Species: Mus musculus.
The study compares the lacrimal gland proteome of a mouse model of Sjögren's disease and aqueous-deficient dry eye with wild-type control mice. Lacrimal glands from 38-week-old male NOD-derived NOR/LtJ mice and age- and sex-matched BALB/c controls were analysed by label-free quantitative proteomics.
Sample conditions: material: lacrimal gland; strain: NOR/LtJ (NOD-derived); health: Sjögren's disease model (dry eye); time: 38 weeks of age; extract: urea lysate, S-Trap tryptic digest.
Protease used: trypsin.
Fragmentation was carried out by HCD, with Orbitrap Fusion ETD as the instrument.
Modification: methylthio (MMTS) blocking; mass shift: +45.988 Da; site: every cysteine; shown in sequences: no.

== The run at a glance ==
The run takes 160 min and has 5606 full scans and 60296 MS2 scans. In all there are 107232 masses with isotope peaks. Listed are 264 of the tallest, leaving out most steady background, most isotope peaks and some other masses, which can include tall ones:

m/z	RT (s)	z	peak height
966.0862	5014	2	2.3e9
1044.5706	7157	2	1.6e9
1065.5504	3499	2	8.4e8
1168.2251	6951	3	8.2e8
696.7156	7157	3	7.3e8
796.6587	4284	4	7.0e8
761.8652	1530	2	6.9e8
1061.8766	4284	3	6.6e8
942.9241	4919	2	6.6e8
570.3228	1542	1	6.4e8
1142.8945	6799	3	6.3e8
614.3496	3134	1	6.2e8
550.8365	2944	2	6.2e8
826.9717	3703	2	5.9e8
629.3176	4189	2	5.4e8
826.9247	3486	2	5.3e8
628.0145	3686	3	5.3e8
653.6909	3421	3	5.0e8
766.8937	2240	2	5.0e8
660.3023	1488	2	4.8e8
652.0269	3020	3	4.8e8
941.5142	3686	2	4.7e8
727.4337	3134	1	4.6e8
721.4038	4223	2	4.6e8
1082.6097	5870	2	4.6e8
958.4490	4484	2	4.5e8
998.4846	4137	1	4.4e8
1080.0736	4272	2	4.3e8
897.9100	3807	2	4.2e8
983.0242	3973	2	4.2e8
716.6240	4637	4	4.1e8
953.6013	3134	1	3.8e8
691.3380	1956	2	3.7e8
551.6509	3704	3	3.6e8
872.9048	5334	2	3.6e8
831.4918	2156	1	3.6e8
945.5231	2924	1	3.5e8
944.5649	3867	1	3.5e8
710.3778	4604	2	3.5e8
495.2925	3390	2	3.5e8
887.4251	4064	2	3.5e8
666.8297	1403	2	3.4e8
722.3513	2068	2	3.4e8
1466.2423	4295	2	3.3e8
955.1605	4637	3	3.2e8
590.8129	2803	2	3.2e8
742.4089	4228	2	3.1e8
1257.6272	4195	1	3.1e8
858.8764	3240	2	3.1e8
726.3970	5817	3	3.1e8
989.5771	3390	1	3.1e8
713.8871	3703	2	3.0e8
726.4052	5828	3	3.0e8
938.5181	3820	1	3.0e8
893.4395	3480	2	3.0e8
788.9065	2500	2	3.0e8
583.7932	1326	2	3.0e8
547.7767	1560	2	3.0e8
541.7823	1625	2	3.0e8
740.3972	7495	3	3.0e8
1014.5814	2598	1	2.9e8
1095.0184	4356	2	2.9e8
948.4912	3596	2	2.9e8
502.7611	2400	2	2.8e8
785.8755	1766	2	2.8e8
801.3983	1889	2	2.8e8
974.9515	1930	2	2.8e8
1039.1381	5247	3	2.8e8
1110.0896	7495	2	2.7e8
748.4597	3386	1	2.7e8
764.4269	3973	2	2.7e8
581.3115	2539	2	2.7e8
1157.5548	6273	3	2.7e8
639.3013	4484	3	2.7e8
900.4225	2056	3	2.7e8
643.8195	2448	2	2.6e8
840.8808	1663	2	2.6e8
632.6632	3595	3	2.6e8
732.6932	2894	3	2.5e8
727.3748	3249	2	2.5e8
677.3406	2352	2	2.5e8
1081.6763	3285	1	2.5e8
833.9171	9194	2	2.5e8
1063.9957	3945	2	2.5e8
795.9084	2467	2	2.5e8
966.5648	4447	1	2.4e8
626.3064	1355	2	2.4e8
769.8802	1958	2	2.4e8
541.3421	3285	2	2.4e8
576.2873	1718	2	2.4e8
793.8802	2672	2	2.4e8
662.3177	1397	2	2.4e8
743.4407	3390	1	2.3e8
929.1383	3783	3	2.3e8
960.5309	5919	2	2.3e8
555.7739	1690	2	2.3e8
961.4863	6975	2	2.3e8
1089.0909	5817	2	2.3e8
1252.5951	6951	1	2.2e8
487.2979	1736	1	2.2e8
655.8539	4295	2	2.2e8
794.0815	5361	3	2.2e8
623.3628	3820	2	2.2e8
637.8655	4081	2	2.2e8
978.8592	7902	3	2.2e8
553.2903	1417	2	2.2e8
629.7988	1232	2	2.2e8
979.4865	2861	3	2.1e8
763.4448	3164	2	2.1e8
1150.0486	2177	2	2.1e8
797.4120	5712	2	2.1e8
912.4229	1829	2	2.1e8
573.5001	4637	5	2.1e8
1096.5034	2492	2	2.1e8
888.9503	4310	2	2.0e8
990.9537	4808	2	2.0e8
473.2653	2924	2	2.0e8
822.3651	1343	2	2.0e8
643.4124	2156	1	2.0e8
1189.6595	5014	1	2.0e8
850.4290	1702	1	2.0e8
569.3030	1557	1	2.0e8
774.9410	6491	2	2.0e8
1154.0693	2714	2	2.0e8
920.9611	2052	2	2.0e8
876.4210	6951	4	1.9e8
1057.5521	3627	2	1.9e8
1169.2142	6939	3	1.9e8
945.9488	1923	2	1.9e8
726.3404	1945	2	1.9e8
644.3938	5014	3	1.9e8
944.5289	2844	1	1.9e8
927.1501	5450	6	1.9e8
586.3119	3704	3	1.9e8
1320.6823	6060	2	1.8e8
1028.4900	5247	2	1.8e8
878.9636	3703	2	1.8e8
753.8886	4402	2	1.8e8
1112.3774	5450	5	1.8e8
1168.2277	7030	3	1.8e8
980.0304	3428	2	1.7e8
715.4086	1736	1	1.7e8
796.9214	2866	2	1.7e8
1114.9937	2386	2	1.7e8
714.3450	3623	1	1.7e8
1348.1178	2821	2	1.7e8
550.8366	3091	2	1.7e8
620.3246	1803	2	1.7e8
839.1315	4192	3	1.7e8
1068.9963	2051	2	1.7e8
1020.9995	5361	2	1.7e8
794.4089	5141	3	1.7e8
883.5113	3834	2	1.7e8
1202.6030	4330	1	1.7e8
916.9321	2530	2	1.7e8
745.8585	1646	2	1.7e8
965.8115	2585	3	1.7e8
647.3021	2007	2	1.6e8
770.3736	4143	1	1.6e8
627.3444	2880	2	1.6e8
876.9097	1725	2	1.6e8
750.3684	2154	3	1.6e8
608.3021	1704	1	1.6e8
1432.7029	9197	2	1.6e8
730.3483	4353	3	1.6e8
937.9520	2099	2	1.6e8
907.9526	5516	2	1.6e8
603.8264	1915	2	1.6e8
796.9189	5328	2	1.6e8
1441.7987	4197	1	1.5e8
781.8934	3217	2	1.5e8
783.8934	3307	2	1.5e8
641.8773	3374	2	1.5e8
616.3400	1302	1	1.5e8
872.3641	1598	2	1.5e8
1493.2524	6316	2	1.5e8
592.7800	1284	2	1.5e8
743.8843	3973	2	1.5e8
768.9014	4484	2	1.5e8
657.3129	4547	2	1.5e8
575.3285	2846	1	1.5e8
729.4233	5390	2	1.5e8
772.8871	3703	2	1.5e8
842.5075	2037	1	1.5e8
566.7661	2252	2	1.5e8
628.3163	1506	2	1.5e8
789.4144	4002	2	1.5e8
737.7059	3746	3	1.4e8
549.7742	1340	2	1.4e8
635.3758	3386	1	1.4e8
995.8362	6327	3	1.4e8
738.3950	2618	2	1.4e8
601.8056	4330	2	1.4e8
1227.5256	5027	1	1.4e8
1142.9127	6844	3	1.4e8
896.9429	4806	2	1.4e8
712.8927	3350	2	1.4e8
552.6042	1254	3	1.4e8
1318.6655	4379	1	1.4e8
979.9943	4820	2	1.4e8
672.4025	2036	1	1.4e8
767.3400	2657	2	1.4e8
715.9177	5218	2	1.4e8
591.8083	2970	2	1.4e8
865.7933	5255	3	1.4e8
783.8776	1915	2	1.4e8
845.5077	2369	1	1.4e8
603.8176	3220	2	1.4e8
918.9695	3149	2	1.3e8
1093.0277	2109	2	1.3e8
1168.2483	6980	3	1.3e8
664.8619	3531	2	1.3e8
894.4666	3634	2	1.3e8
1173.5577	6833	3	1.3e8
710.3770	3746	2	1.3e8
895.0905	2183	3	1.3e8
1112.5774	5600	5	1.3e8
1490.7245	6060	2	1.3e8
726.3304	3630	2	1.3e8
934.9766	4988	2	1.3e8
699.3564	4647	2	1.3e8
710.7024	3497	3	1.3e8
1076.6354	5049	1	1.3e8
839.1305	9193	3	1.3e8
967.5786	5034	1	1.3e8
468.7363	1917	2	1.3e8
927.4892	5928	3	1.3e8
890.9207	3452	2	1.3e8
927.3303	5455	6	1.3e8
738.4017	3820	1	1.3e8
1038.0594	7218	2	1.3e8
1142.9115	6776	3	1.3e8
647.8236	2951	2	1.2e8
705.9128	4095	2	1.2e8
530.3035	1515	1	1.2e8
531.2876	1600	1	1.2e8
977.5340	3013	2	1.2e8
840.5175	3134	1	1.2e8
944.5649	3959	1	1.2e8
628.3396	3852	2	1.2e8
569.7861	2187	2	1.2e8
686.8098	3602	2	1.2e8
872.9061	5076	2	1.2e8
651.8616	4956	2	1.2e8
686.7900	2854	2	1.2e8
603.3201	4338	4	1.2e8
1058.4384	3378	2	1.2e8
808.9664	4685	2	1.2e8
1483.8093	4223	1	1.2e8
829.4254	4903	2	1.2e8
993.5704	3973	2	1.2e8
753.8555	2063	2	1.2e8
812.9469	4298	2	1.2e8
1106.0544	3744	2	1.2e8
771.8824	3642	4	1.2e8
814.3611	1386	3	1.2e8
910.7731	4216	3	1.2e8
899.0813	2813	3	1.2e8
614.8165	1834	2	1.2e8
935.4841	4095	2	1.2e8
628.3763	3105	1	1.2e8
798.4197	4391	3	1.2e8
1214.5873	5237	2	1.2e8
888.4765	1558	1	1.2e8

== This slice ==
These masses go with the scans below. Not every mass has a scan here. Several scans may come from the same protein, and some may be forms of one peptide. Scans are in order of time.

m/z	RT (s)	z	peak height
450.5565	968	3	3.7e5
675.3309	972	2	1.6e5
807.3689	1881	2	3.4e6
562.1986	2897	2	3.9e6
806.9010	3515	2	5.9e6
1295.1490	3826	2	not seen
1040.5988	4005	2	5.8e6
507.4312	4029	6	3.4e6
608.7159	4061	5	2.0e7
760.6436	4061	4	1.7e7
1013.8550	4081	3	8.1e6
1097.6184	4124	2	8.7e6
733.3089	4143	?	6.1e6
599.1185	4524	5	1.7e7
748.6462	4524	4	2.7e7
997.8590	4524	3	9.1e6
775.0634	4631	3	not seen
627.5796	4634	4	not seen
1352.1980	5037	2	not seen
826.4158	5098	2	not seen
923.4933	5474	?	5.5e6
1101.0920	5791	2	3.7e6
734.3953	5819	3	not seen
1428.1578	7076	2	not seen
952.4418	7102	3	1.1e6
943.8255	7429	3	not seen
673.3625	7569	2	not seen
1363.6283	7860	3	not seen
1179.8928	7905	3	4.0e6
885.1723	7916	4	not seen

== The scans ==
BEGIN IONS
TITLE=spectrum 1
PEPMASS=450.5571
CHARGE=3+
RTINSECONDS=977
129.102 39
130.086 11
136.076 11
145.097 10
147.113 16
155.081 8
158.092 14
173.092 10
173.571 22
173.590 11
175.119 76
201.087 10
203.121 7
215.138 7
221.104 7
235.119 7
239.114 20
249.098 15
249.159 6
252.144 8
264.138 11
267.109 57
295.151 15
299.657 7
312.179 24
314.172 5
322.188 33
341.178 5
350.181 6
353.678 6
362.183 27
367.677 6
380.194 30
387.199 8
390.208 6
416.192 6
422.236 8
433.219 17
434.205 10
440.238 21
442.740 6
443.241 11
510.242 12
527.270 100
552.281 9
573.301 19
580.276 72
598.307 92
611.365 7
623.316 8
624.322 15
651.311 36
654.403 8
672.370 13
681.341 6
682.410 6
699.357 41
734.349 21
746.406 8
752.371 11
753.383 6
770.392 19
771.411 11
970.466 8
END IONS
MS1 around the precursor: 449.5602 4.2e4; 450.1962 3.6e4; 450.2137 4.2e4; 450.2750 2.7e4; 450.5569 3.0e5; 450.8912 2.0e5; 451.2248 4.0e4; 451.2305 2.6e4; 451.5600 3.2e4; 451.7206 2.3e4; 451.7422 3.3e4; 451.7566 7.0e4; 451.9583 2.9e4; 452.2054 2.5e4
Match: HELAEATASQHR
Est. probability: 99%
Protein: Nuclear mitotic apparatus protein 1 (Numa1, E9Q7G0)
Marked peaks: 145.097 [internal-AT-CO], 155.081 [internal-AT-H2O], 158.092 [y1-NH3], 173.092 [internal-AT], 175.119 [y1], 201.087 [internal-AE], 239.114 [a2], 249.098 [b2-H2O], 264.138 [y4²⁺], 267.109 [b2], 295.151 [y2-NH3], 299.657 [y5²⁺], 312.179 [y2], 314.172 [internal-ELA], 341.178 [y6-H2O²⁺], 350.181 [y6²⁺], 362.183 [b3-H2O], 367.677 [b7-H2O²⁺], 380.194 [b3], 433.219 [b4-H2O], 440.238 [y3], 510.242 [y4-NH3], 527.270 [y4], 552.281 [a5], 580.276 [b5], 598.307 [y5], 623.316 [a6], 651.311 [b6], 681.341 [y6-H2O], 699.357 [y6], 734.349 [b7-H2O], 770.392 [y7], 970.466 [y9]

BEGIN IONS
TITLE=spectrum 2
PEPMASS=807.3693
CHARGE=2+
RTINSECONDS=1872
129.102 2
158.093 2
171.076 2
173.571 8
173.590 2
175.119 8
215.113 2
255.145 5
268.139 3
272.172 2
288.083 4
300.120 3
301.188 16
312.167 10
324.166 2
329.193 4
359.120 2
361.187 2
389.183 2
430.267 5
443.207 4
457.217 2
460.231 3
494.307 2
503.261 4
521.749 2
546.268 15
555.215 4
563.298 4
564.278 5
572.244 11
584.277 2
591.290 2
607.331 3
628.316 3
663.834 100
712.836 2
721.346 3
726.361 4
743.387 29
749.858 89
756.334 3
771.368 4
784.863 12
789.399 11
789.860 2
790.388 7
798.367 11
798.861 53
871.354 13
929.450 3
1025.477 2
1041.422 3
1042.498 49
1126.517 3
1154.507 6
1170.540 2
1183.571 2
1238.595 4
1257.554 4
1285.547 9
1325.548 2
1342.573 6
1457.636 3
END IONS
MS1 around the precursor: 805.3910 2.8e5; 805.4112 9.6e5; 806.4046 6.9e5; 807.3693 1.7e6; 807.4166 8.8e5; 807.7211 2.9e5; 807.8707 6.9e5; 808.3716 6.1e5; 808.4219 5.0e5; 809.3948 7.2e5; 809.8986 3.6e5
Match: unknown

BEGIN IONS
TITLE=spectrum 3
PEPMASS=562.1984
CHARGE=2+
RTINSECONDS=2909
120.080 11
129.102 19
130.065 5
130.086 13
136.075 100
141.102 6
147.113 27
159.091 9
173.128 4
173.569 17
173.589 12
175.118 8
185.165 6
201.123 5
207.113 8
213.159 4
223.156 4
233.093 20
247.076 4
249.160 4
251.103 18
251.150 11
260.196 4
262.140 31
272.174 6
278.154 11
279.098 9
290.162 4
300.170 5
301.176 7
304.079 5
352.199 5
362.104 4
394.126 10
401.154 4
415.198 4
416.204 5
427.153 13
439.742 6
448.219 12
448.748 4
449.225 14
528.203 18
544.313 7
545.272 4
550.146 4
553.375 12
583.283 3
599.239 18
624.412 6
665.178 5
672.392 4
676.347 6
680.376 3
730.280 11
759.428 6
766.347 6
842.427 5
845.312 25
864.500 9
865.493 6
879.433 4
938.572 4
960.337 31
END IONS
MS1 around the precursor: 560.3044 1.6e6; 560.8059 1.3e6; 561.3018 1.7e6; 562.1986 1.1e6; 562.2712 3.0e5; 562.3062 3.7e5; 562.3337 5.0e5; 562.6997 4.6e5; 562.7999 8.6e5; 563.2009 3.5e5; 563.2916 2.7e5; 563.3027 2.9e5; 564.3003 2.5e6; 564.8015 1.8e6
Match: YDDMATCMK
Est. probability: 99%
Protein: 14-3-3 protein theta (Ywhaq, P68254)
Marked peaks: 129.102 [y1-H2O], 130.086 [y1-NH3], 136.075 [Imm-Y], 147.113 [y1], 247.076 [internal-DM], 251.103 [a2], 278.154 [y2], 279.098 [b2], 362.104 [internal-DDM], 394.126 [b3], 427.153 [y3], 528.203 [y4], 599.239 [y5], 730.280 [y6], 845.312 [y7], 960.337 [y8]

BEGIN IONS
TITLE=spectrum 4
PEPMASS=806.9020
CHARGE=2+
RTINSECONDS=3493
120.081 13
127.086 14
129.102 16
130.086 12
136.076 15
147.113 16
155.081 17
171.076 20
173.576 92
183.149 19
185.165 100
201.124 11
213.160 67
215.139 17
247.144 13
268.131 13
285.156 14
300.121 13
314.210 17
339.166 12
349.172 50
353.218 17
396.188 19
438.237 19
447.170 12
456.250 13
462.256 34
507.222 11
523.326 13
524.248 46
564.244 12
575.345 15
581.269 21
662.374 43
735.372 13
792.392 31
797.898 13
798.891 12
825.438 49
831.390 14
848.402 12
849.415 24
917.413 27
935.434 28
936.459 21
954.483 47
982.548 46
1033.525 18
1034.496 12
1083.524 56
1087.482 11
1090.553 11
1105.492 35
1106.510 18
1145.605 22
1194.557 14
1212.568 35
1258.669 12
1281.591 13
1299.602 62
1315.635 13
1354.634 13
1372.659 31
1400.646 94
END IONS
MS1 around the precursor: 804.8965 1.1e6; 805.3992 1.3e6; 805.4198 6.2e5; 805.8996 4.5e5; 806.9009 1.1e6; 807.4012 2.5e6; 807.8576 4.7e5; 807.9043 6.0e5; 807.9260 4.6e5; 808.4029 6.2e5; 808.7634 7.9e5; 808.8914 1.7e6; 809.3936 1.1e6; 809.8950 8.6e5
Match: VLTSEEEYSLLSDK
Est. probability: 99%
Protein: Protein Niban 1 (Niban1, Q3UW53)
Marked peaks: 129.102 [y1-H2O], 130.086 [y1-NH3], 136.076 [Imm-Y], 147.113 [y1], 185.165 [a2], 201.124 [internal-SL], 213.160 [b2], 215.139 [internal-LT], 314.210 [b3], 349.172 [y3], 462.256 [y4], 575.345 [y5], 662.374 [y6], 797.898 [p-H2O²⁺], 825.438 [y7], 936.459 [y8-H2O], 954.483 [y8], 1083.524 [y9], 1194.557 [y10-H2O], 1212.568 [y10], 1281.591 [y11-H2O], 1299.602 [y11], 1400.646 [y12]

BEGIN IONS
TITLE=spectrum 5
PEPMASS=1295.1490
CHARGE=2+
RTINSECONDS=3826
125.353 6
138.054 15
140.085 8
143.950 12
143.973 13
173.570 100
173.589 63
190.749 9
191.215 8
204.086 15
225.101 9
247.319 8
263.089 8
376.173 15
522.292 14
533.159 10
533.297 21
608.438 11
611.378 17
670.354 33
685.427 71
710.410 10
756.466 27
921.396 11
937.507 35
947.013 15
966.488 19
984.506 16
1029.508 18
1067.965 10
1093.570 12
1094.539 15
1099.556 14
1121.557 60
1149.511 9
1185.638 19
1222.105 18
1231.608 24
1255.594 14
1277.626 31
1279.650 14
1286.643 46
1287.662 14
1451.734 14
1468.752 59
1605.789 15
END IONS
Match: CLLVTLASHHPADFTPAVHASLDK
Est. probability: 90%
Protein: Alpha globin 1 (Hba-a1, Q91VB8)
Marked peaks: 263.089 [b2], 376.173 [b3], 533.297 [y5], 670.354 [y6], 937.507 [y9], 966.488 [b9-H2O], 984.506 [b9], 1093.570 [a10], 1121.557 [b10], 1185.638 [y11], 1222.105 [b23²⁺], 1286.643 [p-NH3²⁺], 1451.734 [y14-NH3], 1468.752 [y14], 1605.789 [y15]

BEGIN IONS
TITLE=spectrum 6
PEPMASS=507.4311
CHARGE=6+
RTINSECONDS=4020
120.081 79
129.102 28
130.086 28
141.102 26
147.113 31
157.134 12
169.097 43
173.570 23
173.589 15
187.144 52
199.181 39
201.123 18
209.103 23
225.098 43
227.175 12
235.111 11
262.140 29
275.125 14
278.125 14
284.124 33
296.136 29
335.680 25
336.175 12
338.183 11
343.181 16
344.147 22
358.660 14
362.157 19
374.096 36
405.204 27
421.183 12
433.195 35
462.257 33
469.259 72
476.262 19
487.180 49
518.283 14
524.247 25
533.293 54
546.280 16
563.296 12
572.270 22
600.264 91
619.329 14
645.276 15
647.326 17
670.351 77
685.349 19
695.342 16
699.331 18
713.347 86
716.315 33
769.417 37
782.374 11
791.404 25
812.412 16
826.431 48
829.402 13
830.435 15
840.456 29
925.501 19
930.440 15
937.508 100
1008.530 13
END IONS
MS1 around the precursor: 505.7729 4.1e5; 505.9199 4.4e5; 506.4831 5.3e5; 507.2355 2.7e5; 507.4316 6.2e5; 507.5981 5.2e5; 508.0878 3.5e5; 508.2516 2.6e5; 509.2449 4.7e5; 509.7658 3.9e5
Against scan 5, the neutral mass is about 450.26 Da heavier. The peaks in common include that scan's y5, y6 and y9. Moved by the same mass: scan 5's b2 to 713.347 (b6 here), b3 to 826.431 (b7 here).
Match: LLSHCLLVTLASHHPADFTPAVHASLDK
Est. probability: 90%
Protein: Alpha globin 1 (Hba-a1, Q91VB8)
Marked peaks: 120.081 [Imm-F], 129.102 [y1-H2O], 130.086 [y1-NH3], 141.102 [internal-PA-CO], 147.113 [y1], 169.097 [internal-PA], 199.181 [a2], 201.123 [internal-LS], 209.103 [internal-HA], 225.098 [internal-SH], 227.175 [b2], 262.140 [y2], 275.125 [internal-HH], 278.125 [internal-ASH-H2O], 284.124 [internal-PAD], 296.136 [internal-ASH], 335.680 [y6²⁺], 338.183 [internal-LSH], 344.147 [internal-SHH-H2O], 362.157 [internal-SHH], 374.096 [internal-SHC], 421.183 [internal-HPAD], 433.195 [internal-ASHH], 462.257 [y4], 469.259 [y9²⁺], 476.262 [internal-PAVHA], 487.180 [internal-LSHC], 533.293 [y5], 563.296 [internal-PAVHAS], 572.270 [a5], 600.264 [b5], 670.351 [y6], 685.349 [a6], 695.342 [b6-H2O], 713.347 [b6], 769.417 [y7], 826.431 [b7], 840.456 [y8], 925.501 [b8], 937.508 [y9], 1008.530 [b9-H2O]

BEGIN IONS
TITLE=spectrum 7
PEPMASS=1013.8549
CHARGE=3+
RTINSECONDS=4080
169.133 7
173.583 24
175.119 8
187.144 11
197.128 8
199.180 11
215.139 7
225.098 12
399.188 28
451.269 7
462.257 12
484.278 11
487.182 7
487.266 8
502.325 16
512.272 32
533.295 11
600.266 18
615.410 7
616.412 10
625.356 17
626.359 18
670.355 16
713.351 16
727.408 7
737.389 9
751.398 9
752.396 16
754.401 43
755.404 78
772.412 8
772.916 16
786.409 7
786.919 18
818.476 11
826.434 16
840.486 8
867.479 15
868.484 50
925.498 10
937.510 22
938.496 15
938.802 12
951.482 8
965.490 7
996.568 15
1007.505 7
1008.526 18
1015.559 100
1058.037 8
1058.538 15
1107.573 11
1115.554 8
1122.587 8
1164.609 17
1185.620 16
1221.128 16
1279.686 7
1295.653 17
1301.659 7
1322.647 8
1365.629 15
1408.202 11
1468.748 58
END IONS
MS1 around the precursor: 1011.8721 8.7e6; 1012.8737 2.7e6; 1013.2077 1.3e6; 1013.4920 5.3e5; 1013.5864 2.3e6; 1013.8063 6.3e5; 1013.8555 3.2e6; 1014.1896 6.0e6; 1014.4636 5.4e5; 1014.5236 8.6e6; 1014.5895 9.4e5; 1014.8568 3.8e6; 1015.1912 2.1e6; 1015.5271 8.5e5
Same neutral mass as scan 6, in a different charge state. Recurring here: that scan's b5, b6, b7, b8, y4, y5, y6 and y9.
Match: LLSHCLLVTLASHHPADFTPAVHASLDK
Est. probability: 90%
Protein: Alpha globin 1 (Hba-a1, Q91VB8)
Marked peaks: 199.180 [a2], 451.269 [b4], 462.257 [y4], 487.182 [internal-LSHC], 533.295 [y5], 600.266 [b5], 670.355 [y6], 713.351 [b6], 752.396 [y7-NH3], 786.409 [b14²⁺], 826.434 [b7], 925.498 [b8], 937.510 [y9], 1007.505 [y19²⁺], 1058.037 [y20²⁺], 1058.538 [y20²⁺ 13C], 1107.573 [y21²⁺], 1185.620 [y11], 1279.686 [b12-H2O], 1468.748 [y14]

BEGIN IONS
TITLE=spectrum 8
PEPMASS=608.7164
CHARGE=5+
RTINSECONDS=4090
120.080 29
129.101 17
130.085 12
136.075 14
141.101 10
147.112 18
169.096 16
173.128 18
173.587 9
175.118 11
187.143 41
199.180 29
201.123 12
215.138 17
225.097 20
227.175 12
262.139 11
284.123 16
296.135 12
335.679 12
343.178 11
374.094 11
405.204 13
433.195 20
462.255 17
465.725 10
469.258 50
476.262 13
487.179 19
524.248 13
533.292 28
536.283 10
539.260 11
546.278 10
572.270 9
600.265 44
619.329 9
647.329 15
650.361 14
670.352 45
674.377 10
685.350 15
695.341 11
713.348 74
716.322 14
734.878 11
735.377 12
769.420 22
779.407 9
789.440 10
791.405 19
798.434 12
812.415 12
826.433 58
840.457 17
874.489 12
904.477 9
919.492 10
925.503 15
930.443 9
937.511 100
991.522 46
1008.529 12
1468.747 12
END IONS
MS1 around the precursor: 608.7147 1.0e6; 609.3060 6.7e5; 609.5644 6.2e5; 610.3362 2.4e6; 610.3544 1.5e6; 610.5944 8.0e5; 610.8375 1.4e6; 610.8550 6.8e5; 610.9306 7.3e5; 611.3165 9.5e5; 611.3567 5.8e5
The same neutral mass as scan 6, at another charge. Recurring here: scan 6's y4, y5, y6, y6²⁺, y7, y8, y9 and y9²⁺.
Match: LLSHCLLVTLASHHPADFTPAVHASLDK
Est. probability: 99%
Protein: Alpha globin 1 (Hba-a1, Q91VB8)
Marked peaks: 120.080 [Imm-F], 129.101 [y1-H2O], 130.085 [y1-NH3], 141.101 [internal-PA-CO], 147.112 [y1], 169.096 [internal-PA], 173.128 [internal-LS-CO], 187.143 [internal-TL-CO], 199.180 [a2], 201.123 [internal-LS], 215.138 [internal-TL], 225.097 [internal-SH], 227.175 [b2], 262.139 [y2], 284.123 [internal-PAD], 296.135 [internal-ASH], 335.679 [y6²⁺], 374.094 [internal-SHC], 433.195 [internal-ASHH], 462.255 [y4], 469.258 [y9²⁺], 476.262 [internal-PAVHA], 487.179 [internal-LSHC], 533.292 [y5], 572.270 [a5], 600.265 [b5], 670.352 [y6], 685.350 [a6], 695.341 [b6-H2O], 713.348 [b6], 734.878 [y14²⁺], 735.377 [y14²⁺ 13C], 769.420 [y7], 798.434 [a7], 826.433 [b7], 840.457 [y8], 919.492 [y9-H2O], 925.503 [b8], 937.511 [y9], 1008.529 [b9-H2O], 1468.747 [y14]

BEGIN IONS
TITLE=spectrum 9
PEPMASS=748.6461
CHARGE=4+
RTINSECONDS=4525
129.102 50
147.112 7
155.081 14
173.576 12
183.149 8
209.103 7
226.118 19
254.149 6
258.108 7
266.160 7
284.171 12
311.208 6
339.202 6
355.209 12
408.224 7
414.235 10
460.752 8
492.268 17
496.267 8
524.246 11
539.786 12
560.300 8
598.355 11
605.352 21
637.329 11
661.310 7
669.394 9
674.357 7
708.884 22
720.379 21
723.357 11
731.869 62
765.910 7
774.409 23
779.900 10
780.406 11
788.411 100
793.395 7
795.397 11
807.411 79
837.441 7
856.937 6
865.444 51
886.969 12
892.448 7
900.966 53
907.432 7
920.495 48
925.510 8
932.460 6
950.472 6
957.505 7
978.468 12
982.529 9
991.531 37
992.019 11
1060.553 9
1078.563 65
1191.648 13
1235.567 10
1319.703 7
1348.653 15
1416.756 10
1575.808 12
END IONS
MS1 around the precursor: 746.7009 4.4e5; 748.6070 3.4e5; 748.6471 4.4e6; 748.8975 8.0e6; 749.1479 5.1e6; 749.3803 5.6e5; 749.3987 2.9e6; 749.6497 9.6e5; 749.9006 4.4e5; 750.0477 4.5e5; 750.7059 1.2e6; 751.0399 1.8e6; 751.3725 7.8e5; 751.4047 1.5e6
Match: KVADALANAAGHLDDLPGALSALSDLHAHK
Est. probability: 99%
Protein: Alpha globin 1 (Hba-a1, Q91VB8)
Marked peaks: 129.102 [y1-H2O], 147.112 [y1], 155.081 [internal-PG], 209.103 [internal-HA], 226.118 [internal-PGA], 258.108 [internal-ADA], 266.160 [y2-H2O], 284.171 [y2], 339.202 [internal-LPGA], 355.209 [y3], 414.235 [b4], 460.752 [y8²⁺], 492.268 [y4], 496.267 [y9²⁺], 539.786 [y10²⁺], 560.300 [b12²⁺], 598.355 [b6], 605.352 [y5], 669.394 [b7], 674.357 [b14²⁺], 708.884 [y14²⁺], 720.379 [y6], 723.357 [b15-NH3²⁺], 731.869 [b15²⁺], 779.900 [b16-NH3²⁺], 780.406 [b16-NH3²⁺ 13C], 788.411 [b16²⁺], 807.411 [y7], 837.441 [b9-NH3], 856.937 [b18-NH3²⁺], 865.444 [b18²⁺], 892.448 [b19-NH3²⁺], 900.966 [b19²⁺], 920.495 [y8], 925.510 [b10], 957.505 [b20²⁺], 982.529 [b11], 991.531 [y9], 992.019 [b21-H2O²⁺], 1060.553 [y10-H2O], 1078.563 [y10], 1191.648 [y11], 1319.703 [y13], 1416.756 [y14], 1575.808 [b16]

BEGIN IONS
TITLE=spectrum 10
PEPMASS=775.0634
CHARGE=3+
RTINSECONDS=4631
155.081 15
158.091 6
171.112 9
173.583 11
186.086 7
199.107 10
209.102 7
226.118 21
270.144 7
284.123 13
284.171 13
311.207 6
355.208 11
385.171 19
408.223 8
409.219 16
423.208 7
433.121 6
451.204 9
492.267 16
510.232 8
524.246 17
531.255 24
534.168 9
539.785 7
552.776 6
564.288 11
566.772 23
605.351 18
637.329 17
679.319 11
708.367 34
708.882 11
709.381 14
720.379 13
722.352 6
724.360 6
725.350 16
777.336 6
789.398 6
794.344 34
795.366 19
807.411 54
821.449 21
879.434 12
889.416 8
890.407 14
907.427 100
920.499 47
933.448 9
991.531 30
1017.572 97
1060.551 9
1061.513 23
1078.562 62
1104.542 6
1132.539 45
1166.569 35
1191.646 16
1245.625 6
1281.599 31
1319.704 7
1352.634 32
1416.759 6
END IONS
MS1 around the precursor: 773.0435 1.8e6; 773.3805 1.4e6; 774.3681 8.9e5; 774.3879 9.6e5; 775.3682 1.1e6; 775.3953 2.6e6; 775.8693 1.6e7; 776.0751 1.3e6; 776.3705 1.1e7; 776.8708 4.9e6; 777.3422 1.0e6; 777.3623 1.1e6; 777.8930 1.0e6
Against scan 9, the neutral mass is about 668.39 Da lighter. Recurring here: that scan's y8, y9, y10, y10²⁺, y11, y13, y14 and y14²⁺. Moved by the same mass, divided by the ion's charge: scan 9's b16 to 907.427 (b9 here), b18²⁺ to 531.255 (b11²⁺ here), b19²⁺ to 566.772 (b12²⁺ here).
Match: NAAGHLDDLPGALSALSDLHAHK
Est. probability: 99%
Protein: Alpha globin 1 (Hba-a1, Q91VB8)
Marked peaks: 155.081 [internal-PG], 158.091 [a2], 186.086 [b2], 209.102 [internal-HA], 226.118 [internal-PGA], 284.171 [y2], 355.208 [y3], 423.208 [a5], 451.204 [b5], 492.267 [y4], 531.255 [b11²⁺], 539.785 [y10²⁺], 564.288 [b6], 566.772 [b12²⁺], 605.351 [y5], 679.319 [b7], 708.882 [y14²⁺], 709.381 [y14²⁺ 13C], 720.379 [y6], 789.398 [y7-H2O], 794.344 [b8], 807.411 [y7], 879.434 [a9], 889.416 [b9-H2O], 890.407 [b9-NH3], 907.427 [b9], 920.499 [y8], 991.531 [y9], 1060.551 [y10-H2O], 1078.562 [y10], 1104.542 [a12], 1132.539 [b12], 1191.646 [y11], 1245.625 [b13], 1319.704 [y13], 1416.759 [y14]

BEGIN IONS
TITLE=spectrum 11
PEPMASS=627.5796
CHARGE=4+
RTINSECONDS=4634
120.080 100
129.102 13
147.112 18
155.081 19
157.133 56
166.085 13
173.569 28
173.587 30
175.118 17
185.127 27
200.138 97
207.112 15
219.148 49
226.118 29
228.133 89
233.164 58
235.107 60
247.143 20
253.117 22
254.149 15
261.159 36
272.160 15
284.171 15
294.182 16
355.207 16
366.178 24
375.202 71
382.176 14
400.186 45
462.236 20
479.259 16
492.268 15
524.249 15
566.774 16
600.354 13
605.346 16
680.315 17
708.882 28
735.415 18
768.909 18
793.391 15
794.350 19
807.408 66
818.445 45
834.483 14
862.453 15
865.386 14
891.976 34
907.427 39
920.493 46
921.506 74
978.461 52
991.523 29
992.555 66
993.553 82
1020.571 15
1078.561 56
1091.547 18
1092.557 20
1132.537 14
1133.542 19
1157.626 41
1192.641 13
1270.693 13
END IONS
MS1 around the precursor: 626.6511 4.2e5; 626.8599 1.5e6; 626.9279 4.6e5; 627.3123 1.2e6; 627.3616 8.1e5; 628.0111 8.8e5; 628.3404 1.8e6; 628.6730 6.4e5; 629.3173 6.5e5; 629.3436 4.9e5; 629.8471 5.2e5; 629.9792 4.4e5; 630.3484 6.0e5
Against scan 10, the neutral mass is about 184.12 Da heavier. The peaks in common include that scan's y3, y4, y5, y7, y8, y9, y10 and y14²⁺. Moved by the same mass: scan 10's b8 to 978.461 (b10 here), b9 to 1091.547 (b11 here).
Match: LANAAGHLDDLPGALSALSDLHAHK
Est. probability: 99%
Protein: Alpha globin 1 (Hba-a1, Q91VB8)
Marked peaks: 129.102 [y1-H2O], 147.112 [y1], 157.133 [a2], 185.127 [b2], 226.118 [internal-PGA], 254.149 [internal-ALS-H2O], 272.160 [internal-ALS], 284.171 [y2], 355.207 [y3], 366.178 [internal-HLD], 492.268 [y4], 605.346 [y5], 708.882 [y14²⁺], 807.408 [y7], 920.493 [y8], 978.461 [b10], 991.523 [y9], 1078.561 [y10], 1091.547 [b11], 1092.557 [b11 13C]

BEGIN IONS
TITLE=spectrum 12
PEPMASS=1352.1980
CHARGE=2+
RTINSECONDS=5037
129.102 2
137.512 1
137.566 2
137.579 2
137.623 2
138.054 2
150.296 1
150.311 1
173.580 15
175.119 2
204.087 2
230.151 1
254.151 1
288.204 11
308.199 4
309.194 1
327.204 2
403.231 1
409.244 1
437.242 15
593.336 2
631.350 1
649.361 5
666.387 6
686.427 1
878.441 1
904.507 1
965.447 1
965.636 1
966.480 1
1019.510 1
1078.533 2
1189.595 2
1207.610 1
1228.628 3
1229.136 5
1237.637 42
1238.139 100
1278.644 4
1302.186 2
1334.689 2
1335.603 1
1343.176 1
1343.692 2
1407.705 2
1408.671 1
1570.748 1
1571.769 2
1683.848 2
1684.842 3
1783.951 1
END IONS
Match: TKPPLEPGTVLYEAELSQFAEDIR
Est. probability: 99%
Protein: Protein Niban 1 (Niban1, Q3UW53)
Marked peaks: 175.119 [y1], 230.151 [b2], 288.204 [y2], 308.199 [internal-PPL], 309.194 [b3-H2O], 327.204 [b3], 403.231 [y3], 437.242 [internal-PPLE], 631.350 [internal-PGTVLY], 649.361 [b6-NH3], 666.387 [b6], 878.441 [y7], 1019.510 [y18²⁺], 1078.533 [y9], 1189.595 [y10-H2O], 1207.610 [y10], 1228.628 [y22-H2O²⁺], 1229.136 [y22-NH3²⁺], 1237.637 [y22²⁺], 1238.139 [y22²⁺ 13C], 1278.644 [y11], 1343.176 [p-H2O²⁺], 1343.692 [p-NH3²⁺], 1407.705 [y12], 1570.748 [y13], 1683.848 [y14], 1684.842 [y14 13C]

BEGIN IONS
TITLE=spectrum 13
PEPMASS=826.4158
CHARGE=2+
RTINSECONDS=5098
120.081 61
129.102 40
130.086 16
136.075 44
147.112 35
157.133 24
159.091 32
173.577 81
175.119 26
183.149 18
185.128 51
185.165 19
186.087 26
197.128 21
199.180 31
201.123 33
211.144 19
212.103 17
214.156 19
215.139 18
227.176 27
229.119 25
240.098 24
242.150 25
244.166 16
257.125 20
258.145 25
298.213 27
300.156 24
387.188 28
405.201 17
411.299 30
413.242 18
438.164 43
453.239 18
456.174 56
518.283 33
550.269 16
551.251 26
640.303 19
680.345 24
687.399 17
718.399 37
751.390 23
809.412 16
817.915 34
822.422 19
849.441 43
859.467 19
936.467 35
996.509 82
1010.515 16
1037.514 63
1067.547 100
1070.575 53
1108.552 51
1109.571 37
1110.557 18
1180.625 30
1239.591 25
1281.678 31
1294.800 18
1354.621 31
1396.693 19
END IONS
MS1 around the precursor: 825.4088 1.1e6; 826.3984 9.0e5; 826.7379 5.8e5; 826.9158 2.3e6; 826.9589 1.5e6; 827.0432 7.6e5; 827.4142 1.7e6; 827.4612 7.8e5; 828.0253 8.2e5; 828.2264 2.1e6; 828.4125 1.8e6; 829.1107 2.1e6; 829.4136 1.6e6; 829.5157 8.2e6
Match: LALDMATNAACASLLK
Est. probability: 99%
Protein: Osteoclast-stimulating factor 1 (Ostf1, Q62422)
Marked peaks: 129.102 [y1-H2O], 130.086 [y1-NH3], 147.112 [y1], 157.133 [a2], 185.128 [b2], 257.125 [internal-NAA], 298.213 [b3], 300.156 [internal-ALD], 413.242 [b4], 680.345 [y6], 751.390 [y7], 822.422 [y8], 936.467 [y9], 1037.514 [y10], 1108.552 [y11], 1239.591 [y12], 1354.621 [y13]

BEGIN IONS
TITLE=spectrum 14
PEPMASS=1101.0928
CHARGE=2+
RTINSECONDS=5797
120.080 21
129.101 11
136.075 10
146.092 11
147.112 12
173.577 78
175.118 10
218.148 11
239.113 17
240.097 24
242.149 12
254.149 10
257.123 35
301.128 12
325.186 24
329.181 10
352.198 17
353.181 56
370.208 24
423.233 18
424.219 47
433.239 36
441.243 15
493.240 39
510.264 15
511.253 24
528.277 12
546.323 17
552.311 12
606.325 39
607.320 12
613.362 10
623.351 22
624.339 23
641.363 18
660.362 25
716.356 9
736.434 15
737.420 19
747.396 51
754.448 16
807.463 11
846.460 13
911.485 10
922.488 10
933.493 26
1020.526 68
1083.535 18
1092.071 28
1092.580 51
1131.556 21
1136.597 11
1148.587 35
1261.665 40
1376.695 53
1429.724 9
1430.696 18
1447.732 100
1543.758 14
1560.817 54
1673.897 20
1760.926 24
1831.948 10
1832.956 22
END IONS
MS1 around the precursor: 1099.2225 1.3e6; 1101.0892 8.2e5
Match: QQLASLIADLQSSVSNLSQAK
Est. probability: 99%
Protein: Nuclear mitotic apparatus protein 1 (Numa1, E9Q7G0)
Marked peaks: 129.101 [y1-H2O], 147.112 [y1], 218.148 [y2], 239.113 [b2-H2O], 240.097 [b2-NH3], 242.149 [internal-QL], 257.123 [b2], 329.181 [y3-NH3], 352.198 [b3-H2O], 353.181 [b3-NH3], 370.208 [b3], 423.233 [b4-H2O], 424.219 [b4-NH3], 433.239 [y4], 441.243 [b4], 510.264 [b5-H2O], 511.253 [b5-NH3], 528.277 [b5], 546.323 [y5], 613.362 [a6], 623.351 [b6-H2O], 624.339 [b6-NH3], 641.363 [b6], 660.362 [y6], 736.434 [b7-H2O], 737.420 [b7-NH3], 747.396 [y7], 754.448 [b7], 807.463 [b8-H2O], 846.460 [y8], 922.488 [b9-H2O], 933.493 [y9], 1020.526 [y10], 1092.071 [p-H2O²⁺], 1092.580 [p-NH3²⁺], 1131.556 [y11-NH3], 1148.587 [y11], 1261.665 [y12], 1376.695 [y13], 1429.724 [y14-H2O], 1430.696 [y14-NH3], 1447.732 [y14], 1560.817 [y15], 1673.897 [y16], 1760.926 [y17], 1831.948 [y18], 1832.956 [y18 13C]

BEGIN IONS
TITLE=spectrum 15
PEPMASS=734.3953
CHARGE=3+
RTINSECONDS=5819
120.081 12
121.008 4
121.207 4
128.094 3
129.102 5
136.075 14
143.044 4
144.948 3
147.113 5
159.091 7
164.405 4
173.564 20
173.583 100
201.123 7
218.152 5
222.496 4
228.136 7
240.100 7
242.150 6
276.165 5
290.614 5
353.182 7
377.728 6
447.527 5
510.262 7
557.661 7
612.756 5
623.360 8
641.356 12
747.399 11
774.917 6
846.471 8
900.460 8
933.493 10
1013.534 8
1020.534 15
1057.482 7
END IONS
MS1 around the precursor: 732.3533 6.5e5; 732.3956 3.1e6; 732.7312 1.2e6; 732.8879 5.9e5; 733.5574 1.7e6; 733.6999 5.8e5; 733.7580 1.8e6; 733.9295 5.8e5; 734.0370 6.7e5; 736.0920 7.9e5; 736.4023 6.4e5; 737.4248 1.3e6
The same neutral mass as scan 14, at another charge and at about the same time. The peaks in common include that scan's b6, y1, y2, y7, y8, y9 and y10.
Match: QQLASLIADLQSSVSNLSQAK
Est. probability: 90%
Protein: Nuclear mitotic apparatus protein 1 (Numa1, E9Q7G0)
Marked peaks: 129.102 [y1-H2O], 147.113 [y1], 201.123 [y2-NH3], 218.152 [y2], 240.100 [b2-NH3], 353.182 [b3-NH3], 510.262 [b5-H2O], 623.360 [b6-H2O], 641.356 [b6], 747.399 [y7], 846.471 [y8], 933.493 [y9], 1020.534 [y10]

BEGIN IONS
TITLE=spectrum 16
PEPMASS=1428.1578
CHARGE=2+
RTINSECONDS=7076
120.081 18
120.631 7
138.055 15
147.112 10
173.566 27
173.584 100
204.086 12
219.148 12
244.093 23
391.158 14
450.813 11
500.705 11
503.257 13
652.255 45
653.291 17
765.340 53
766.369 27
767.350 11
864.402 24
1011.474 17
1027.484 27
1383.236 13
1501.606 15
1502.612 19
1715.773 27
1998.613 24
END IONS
Match: VFDQYLNFITLEDDMFVLCNQNK
Est. probability: 99%
Protein: Sec1 family domain-containing protein 1 (Scfd1, Q8BRF7)
Marked peaks: 120.081 [Imm-F], 147.112 [y1], 219.148 [a2], 244.093 [internal-DQ], 391.158 [internal-FDQ], 503.257 [y4], 652.255 [y5], 653.291 [b5], 765.340 [y6], 766.369 [b6], 864.402 [y7], 1011.474 [y8], 1027.484 [b8], 1501.606 [y12], 1502.612 [y12 13C]

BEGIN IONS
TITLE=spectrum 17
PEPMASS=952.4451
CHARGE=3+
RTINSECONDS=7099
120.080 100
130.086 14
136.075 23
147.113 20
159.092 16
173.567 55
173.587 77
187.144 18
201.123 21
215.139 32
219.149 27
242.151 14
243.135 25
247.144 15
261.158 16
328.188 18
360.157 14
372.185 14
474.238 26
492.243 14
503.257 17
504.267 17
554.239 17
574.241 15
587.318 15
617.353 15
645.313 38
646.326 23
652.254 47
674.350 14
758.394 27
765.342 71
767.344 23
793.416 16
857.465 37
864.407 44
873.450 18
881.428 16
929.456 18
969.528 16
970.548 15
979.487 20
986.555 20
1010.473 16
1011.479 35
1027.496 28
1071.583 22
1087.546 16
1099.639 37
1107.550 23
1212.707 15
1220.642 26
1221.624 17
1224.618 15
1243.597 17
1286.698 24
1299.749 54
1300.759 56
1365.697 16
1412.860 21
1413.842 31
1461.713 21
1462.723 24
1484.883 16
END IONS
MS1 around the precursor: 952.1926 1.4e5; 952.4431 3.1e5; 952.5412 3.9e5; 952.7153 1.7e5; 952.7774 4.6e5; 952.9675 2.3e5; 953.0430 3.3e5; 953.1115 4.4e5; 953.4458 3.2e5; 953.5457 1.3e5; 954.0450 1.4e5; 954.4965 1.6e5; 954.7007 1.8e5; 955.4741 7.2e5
Same neutral mass as scan 16, in a different charge state and at about the same time. Shared peaks include scan 16's b8, y1, y4, y5, y6, y7 and y8.
Match: VFDQYLNFITLEDDMFVLCNQNK
Est. probability: 90%
Protein: Sec1 family domain-containing protein 1 (Scfd1, Q8BRF7)
Marked peaks: 120.080 [Imm-F], 130.086 [y1-NH3], 136.075 [Imm-Y], 147.113 [y1], 219.149 [a2], 247.144 [b2], 261.158 [y2], 372.185 [y3-NH3], 503.257 [y4], 652.254 [y5], 765.342 [y6], 864.407 [y7], 1010.473 [b8-NH3], 1011.479 [y8], 1027.496 [b8]

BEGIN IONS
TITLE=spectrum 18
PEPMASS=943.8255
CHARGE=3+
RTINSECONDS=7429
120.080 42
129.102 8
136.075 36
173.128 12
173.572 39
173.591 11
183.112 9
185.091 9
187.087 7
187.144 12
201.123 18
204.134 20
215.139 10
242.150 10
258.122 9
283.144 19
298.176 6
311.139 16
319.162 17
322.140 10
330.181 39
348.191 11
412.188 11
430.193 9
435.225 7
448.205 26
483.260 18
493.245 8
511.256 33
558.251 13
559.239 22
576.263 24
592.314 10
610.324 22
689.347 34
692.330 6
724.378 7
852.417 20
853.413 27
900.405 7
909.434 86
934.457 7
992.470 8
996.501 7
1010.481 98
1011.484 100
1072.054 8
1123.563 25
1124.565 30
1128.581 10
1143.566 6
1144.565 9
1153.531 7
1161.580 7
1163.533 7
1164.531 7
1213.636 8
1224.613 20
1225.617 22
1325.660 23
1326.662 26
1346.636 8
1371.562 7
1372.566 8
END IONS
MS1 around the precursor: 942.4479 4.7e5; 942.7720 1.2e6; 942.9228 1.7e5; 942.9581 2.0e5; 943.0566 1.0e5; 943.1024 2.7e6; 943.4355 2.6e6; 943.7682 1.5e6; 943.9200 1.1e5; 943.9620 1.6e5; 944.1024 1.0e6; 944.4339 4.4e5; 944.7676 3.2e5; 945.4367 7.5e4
Match: AWFGLLEEAYNLVQHQVSEGLNALK
Est. probability: 60%
Protein: Protein Niban 1 (Niban1, Q3UW53), if the peptide is right
Marked peaks: 120.080 [Imm-F], 129.102 [y1-H2O], 136.075 [Imm-Y], 258.122 [b2]
Looks chimeric with: VTFYVNENGQCSLTTITGYLQEDGK, charge 3, m/z 942.77; its peaks: 201.123 [b2], 204.134 [y2], 319.162 [y3], 348.191 [b3], 448.205 [y4], 511.256 [b4], 576.263 [y5], 610.324 [b5], 689.347 [y6], 853.413 [b7], 909.434 [y8], 1010.481 [y9], 1123.563 [y10], 1224.613 [y11], 1325.660 [y12]

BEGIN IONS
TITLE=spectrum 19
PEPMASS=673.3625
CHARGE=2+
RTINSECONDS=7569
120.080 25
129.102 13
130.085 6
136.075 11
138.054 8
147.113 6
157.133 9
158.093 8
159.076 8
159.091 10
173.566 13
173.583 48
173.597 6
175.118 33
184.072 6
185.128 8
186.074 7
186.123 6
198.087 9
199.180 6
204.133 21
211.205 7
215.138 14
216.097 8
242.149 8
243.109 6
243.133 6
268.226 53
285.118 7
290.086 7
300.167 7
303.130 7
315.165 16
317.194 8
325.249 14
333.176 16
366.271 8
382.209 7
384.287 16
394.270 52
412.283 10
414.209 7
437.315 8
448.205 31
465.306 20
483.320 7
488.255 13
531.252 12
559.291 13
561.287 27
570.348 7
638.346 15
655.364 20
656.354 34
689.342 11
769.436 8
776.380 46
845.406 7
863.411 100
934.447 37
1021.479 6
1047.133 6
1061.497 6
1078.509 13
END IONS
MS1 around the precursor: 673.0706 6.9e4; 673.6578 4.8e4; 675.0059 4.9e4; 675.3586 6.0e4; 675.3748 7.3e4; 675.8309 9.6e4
Match: [+210.1984]-GGSASSQLDEGK
Est. probability: 90%
Protein: Protein Niban 1 (Niban1, Q3UW53)
Marked peaks: 129.102 [y1-H2O], 130.085 [y1-NH3], 147.113 [y1], 159.076 [internal-SA], 186.123 [y2-H2O], 198.087 [internal-SQ-H2O], 204.133 [y2], 216.097 [internal-SQ], 242.149 [internal-QL], 268.226 [b1], 285.118 [internal-SSQ-H2O], 303.130 [internal-SSQ], 315.165 [y3-H2O], 325.249 [b2], 333.176 [y3], 384.287 [a3], 394.270 [b3-H2O], 412.283 [b3], 448.205 [y4], 465.306 [b4-H2O], 483.320 [b4], 561.287 [y5], 570.348 [b5], 689.342 [y6], 776.380 [y7], 845.406 [y8-H2O], 863.411 [y8], 934.447 [y9], 1021.479 [y10], 1078.509 [y11]

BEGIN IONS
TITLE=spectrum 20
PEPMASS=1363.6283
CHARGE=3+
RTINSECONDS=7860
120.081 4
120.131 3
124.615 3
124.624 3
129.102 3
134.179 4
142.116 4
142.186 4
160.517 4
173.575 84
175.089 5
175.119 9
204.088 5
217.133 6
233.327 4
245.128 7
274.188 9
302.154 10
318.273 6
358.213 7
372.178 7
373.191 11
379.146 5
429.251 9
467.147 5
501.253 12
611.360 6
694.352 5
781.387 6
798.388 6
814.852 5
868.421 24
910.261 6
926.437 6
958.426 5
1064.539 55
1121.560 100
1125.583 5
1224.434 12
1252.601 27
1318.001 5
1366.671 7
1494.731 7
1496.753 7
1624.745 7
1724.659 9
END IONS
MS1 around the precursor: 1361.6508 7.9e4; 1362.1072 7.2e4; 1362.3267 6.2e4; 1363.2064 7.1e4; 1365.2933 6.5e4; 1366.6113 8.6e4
Match: AMVAQPAEQCCGESVQPFLASILEELMGPVSSGFSEVR
Est. probability: 90%
Protein: Protein Niban 1 (Niban1, Q3UW53)
Marked peaks: 120.081 [Imm-F], 175.089 [a2], 175.119 [y1], 217.133 [internal-PF-CO], 245.128 [internal-PF], 274.188 [y2], 302.154 [b3], 358.213 [internal-PFL], 372.178 [internal-LEE], 373.191 [b4], 429.251 [internal-PFLA], 501.253 [b5], 694.352 [y6], 781.387 [y7], 798.388 [b8], 868.421 [y8], 926.437 [b9], 1064.539 [y10], 1121.560 [y11], 1125.583 [y21-H2O²⁺], 1224.434 [b11], 1252.601 [y12], 1494.731 [y14], 1724.659 [b16]

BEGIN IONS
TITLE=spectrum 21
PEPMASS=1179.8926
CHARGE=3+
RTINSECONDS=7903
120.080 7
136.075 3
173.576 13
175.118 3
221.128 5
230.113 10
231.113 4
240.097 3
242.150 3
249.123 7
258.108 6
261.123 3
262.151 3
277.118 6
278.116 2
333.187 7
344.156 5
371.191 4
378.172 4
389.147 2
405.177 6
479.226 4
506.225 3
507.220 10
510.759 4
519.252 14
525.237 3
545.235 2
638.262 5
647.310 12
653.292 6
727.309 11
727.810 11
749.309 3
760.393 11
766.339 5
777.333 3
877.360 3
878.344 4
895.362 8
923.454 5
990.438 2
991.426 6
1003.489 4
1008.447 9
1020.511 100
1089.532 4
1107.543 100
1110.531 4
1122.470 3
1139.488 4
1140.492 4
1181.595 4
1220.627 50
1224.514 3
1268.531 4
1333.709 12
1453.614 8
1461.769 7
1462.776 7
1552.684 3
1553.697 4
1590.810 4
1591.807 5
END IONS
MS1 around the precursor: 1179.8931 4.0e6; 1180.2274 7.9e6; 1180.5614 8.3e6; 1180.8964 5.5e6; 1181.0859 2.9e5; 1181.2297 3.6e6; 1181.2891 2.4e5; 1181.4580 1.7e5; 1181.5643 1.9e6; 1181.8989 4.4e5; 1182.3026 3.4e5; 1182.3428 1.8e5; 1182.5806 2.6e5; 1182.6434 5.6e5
Match: TQNYMQELMENAVFTFEQLLSPYLQGEASR
Est. probability: 99%
Protein: Protein Niban 1 (Niban1, Q3UW53)
Marked peaks: 120.080 [Imm-F], 136.075 [Imm-Y], 175.118 [y1], 221.128 [internal-FT-CO], 230.113 [b2], 231.113 [internal-FT-H2O], 240.097 [internal-QE-H2O], 242.150 [internal-QL], 249.123 [internal-FT], 258.108 [internal-QE], 261.123 [internal-PY], 262.151 [y2], 277.118 [internal-FE], 278.116 [internal-NY], 333.187 [y3], 344.156 [b3], 371.191 [internal-QEL], 389.147 [internal-MQE], 405.177 [internal-FEQ], 479.226 [a4], 506.225 [internal-TFEQ], 507.220 [b4], 510.759 [y9²⁺], 519.252 [y5], 525.237 [internal-FTFE], 638.262 [b5], 647.310 [y6], 760.393 [y7], 895.362 [b7], 923.454 [y8], 990.438 [b8-H2O], 991.426 [b8-NH3], 1003.489 [y9-NH3], 1008.447 [b8], 1020.511 [y9], 1089.532 [y10-H2O], 1107.543 [y10], 1122.470 [b9-NH3], 1139.488 [b9], 1140.492 [b9 13C], 1220.627 [y11], 1268.531 [b10], 1333.709 [y12], 1453.614 [b12], 1461.769 [y13], 1462.776 [y13 13C], 1552.684 [b13], 1553.697 [b13 13C], 1590.810 [y14], 1591.807 [y14 13C]

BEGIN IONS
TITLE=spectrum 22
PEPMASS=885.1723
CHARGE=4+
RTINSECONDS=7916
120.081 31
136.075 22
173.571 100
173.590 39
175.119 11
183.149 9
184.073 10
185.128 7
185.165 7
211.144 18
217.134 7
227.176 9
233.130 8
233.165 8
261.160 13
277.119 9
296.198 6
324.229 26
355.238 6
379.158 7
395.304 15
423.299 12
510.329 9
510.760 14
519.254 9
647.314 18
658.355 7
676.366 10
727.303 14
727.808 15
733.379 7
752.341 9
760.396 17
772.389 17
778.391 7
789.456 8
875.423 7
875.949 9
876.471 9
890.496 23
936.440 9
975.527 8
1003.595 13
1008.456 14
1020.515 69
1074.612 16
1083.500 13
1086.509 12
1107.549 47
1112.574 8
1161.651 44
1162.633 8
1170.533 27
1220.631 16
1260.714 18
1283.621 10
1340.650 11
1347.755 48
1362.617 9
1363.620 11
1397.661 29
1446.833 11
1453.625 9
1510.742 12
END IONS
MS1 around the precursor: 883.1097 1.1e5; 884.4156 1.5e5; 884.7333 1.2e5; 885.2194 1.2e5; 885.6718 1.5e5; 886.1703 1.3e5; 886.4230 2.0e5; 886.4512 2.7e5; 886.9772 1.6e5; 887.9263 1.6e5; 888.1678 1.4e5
The same neutral mass as scan 21, in a different charge state and at about the same time. The peaks in common include scan 21's y1, y5, y6, y7, y9, y9²⁺, y10 and y11.
Match: TQNYMQELMENAVFTFEQLLSPYLQGEASR
Est. probability: 90%
Protein: Protein Niban 1 (Niban1, Q3UW53)
Marked peaks: 120.081 [Imm-F], 136.075 [Imm-Y], 175.119 [y1], 355.238 [internal-QLL], 510.760 [y9²⁺], 519.254 [y5], 647.314 [y6], 658.355 [y12-H2O²⁺], 760.396 [y7], 1008.456 [b8], 1020.515 [y9], 1107.549 [y10], 1220.631 [y11], 1453.625 [b12]

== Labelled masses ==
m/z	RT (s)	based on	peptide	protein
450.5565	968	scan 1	HELAEATASQHR	Numa1
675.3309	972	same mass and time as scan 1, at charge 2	HELAEATASQHR	Numa1
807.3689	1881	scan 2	unassigned	-
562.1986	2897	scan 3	YDDMATCMK	Ywhaq
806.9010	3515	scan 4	VLTSEEEYSLLSDK	Niban1
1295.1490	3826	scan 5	CLLVTLASHHPADFTPAVHASLDK	Hba-a1
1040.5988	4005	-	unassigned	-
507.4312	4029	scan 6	LLSHCLLVTLASHHPADFTPAVHASLDK	Hba-a1
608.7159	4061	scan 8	LLSHCLLVTLASHHPADFTPAVHASLDK	Hba-a1
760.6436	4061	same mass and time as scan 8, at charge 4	LLSHCLLVTLASHHPADFTPAVHASLDK	Hba-a1
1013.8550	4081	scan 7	LLSHCLLVTLASHHPADFTPAVHASLDK	Hba-a1
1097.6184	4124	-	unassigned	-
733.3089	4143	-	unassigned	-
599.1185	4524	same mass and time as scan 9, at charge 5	KVADALANAAGHLDDLPGALSALSDLHAHK	Hba-a1
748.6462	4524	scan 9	KVADALANAAGHLDDLPGALSALSDLHAHK	Hba-a1
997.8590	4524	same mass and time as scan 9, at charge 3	KVADALANAAGHLDDLPGALSALSDLHAHK	Hba-a1
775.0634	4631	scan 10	NAAGHLDDLPGALSALSDLHAHK	Hba-a1
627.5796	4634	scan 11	LANAAGHLDDLPGALSALSDLHAHK	Hba-a1
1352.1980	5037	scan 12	TKPPLEPGTVLYEAELSQFAEDIR	Niban1
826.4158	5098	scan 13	LALDMATNAACASLLK	Ostf1
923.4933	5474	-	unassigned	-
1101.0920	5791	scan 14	QQLASLIADLQSSVSNLSQAK	Numa1
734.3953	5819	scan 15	QQLASLIADLQSSVSNLSQAK	Numa1
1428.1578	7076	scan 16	VFDQYLNFITLEDDMFVLCNQNK	Scfd1
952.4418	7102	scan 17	VFDQYLNFITLEDDMFVLCNQNK	Scfd1
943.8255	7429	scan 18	AWFGLLEEAYNLVQHQVSEGLNALK (uncertain)	Niban1, if the peptide is right
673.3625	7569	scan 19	[+210.1984]-GGSASSQLDEGK	Niban1
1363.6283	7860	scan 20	AMVAQPAEQCCGESVQPFLASILEELMGPVSSGFSEVR	Niban1
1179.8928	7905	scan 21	TQNYMQELMENAVFTFEQLLSPYLQGEASR	Niban1
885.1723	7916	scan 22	TQNYMQELMENAVFTFEQLLSPYLQGEASR	Niban1

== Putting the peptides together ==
- Scans 1, 14 and 15: 2 peptides of Nuclear mitotic apparatus protein 1 (Numa1, E9Q7G0). These scans cover residues 460-480 and 781-792 of its 2094 residues.
- Scans 4, 12, 19, 20, 21 and 22: 5 peptides of Protein Niban 1 (Niban1, Q3UW53). These scans cover residues 2-13, 61-84, 125-138, 328-365 and 438-467 of its 926 residues. Scan 18 may belong here too.
- Scans 5, 6, 7, 8, 9, 10 and 11: 5 peptides of Alpha globin 1 (Hba-a1, Q91VB8). These scans cover residues 62-91 and 101-128 of its 142 residues.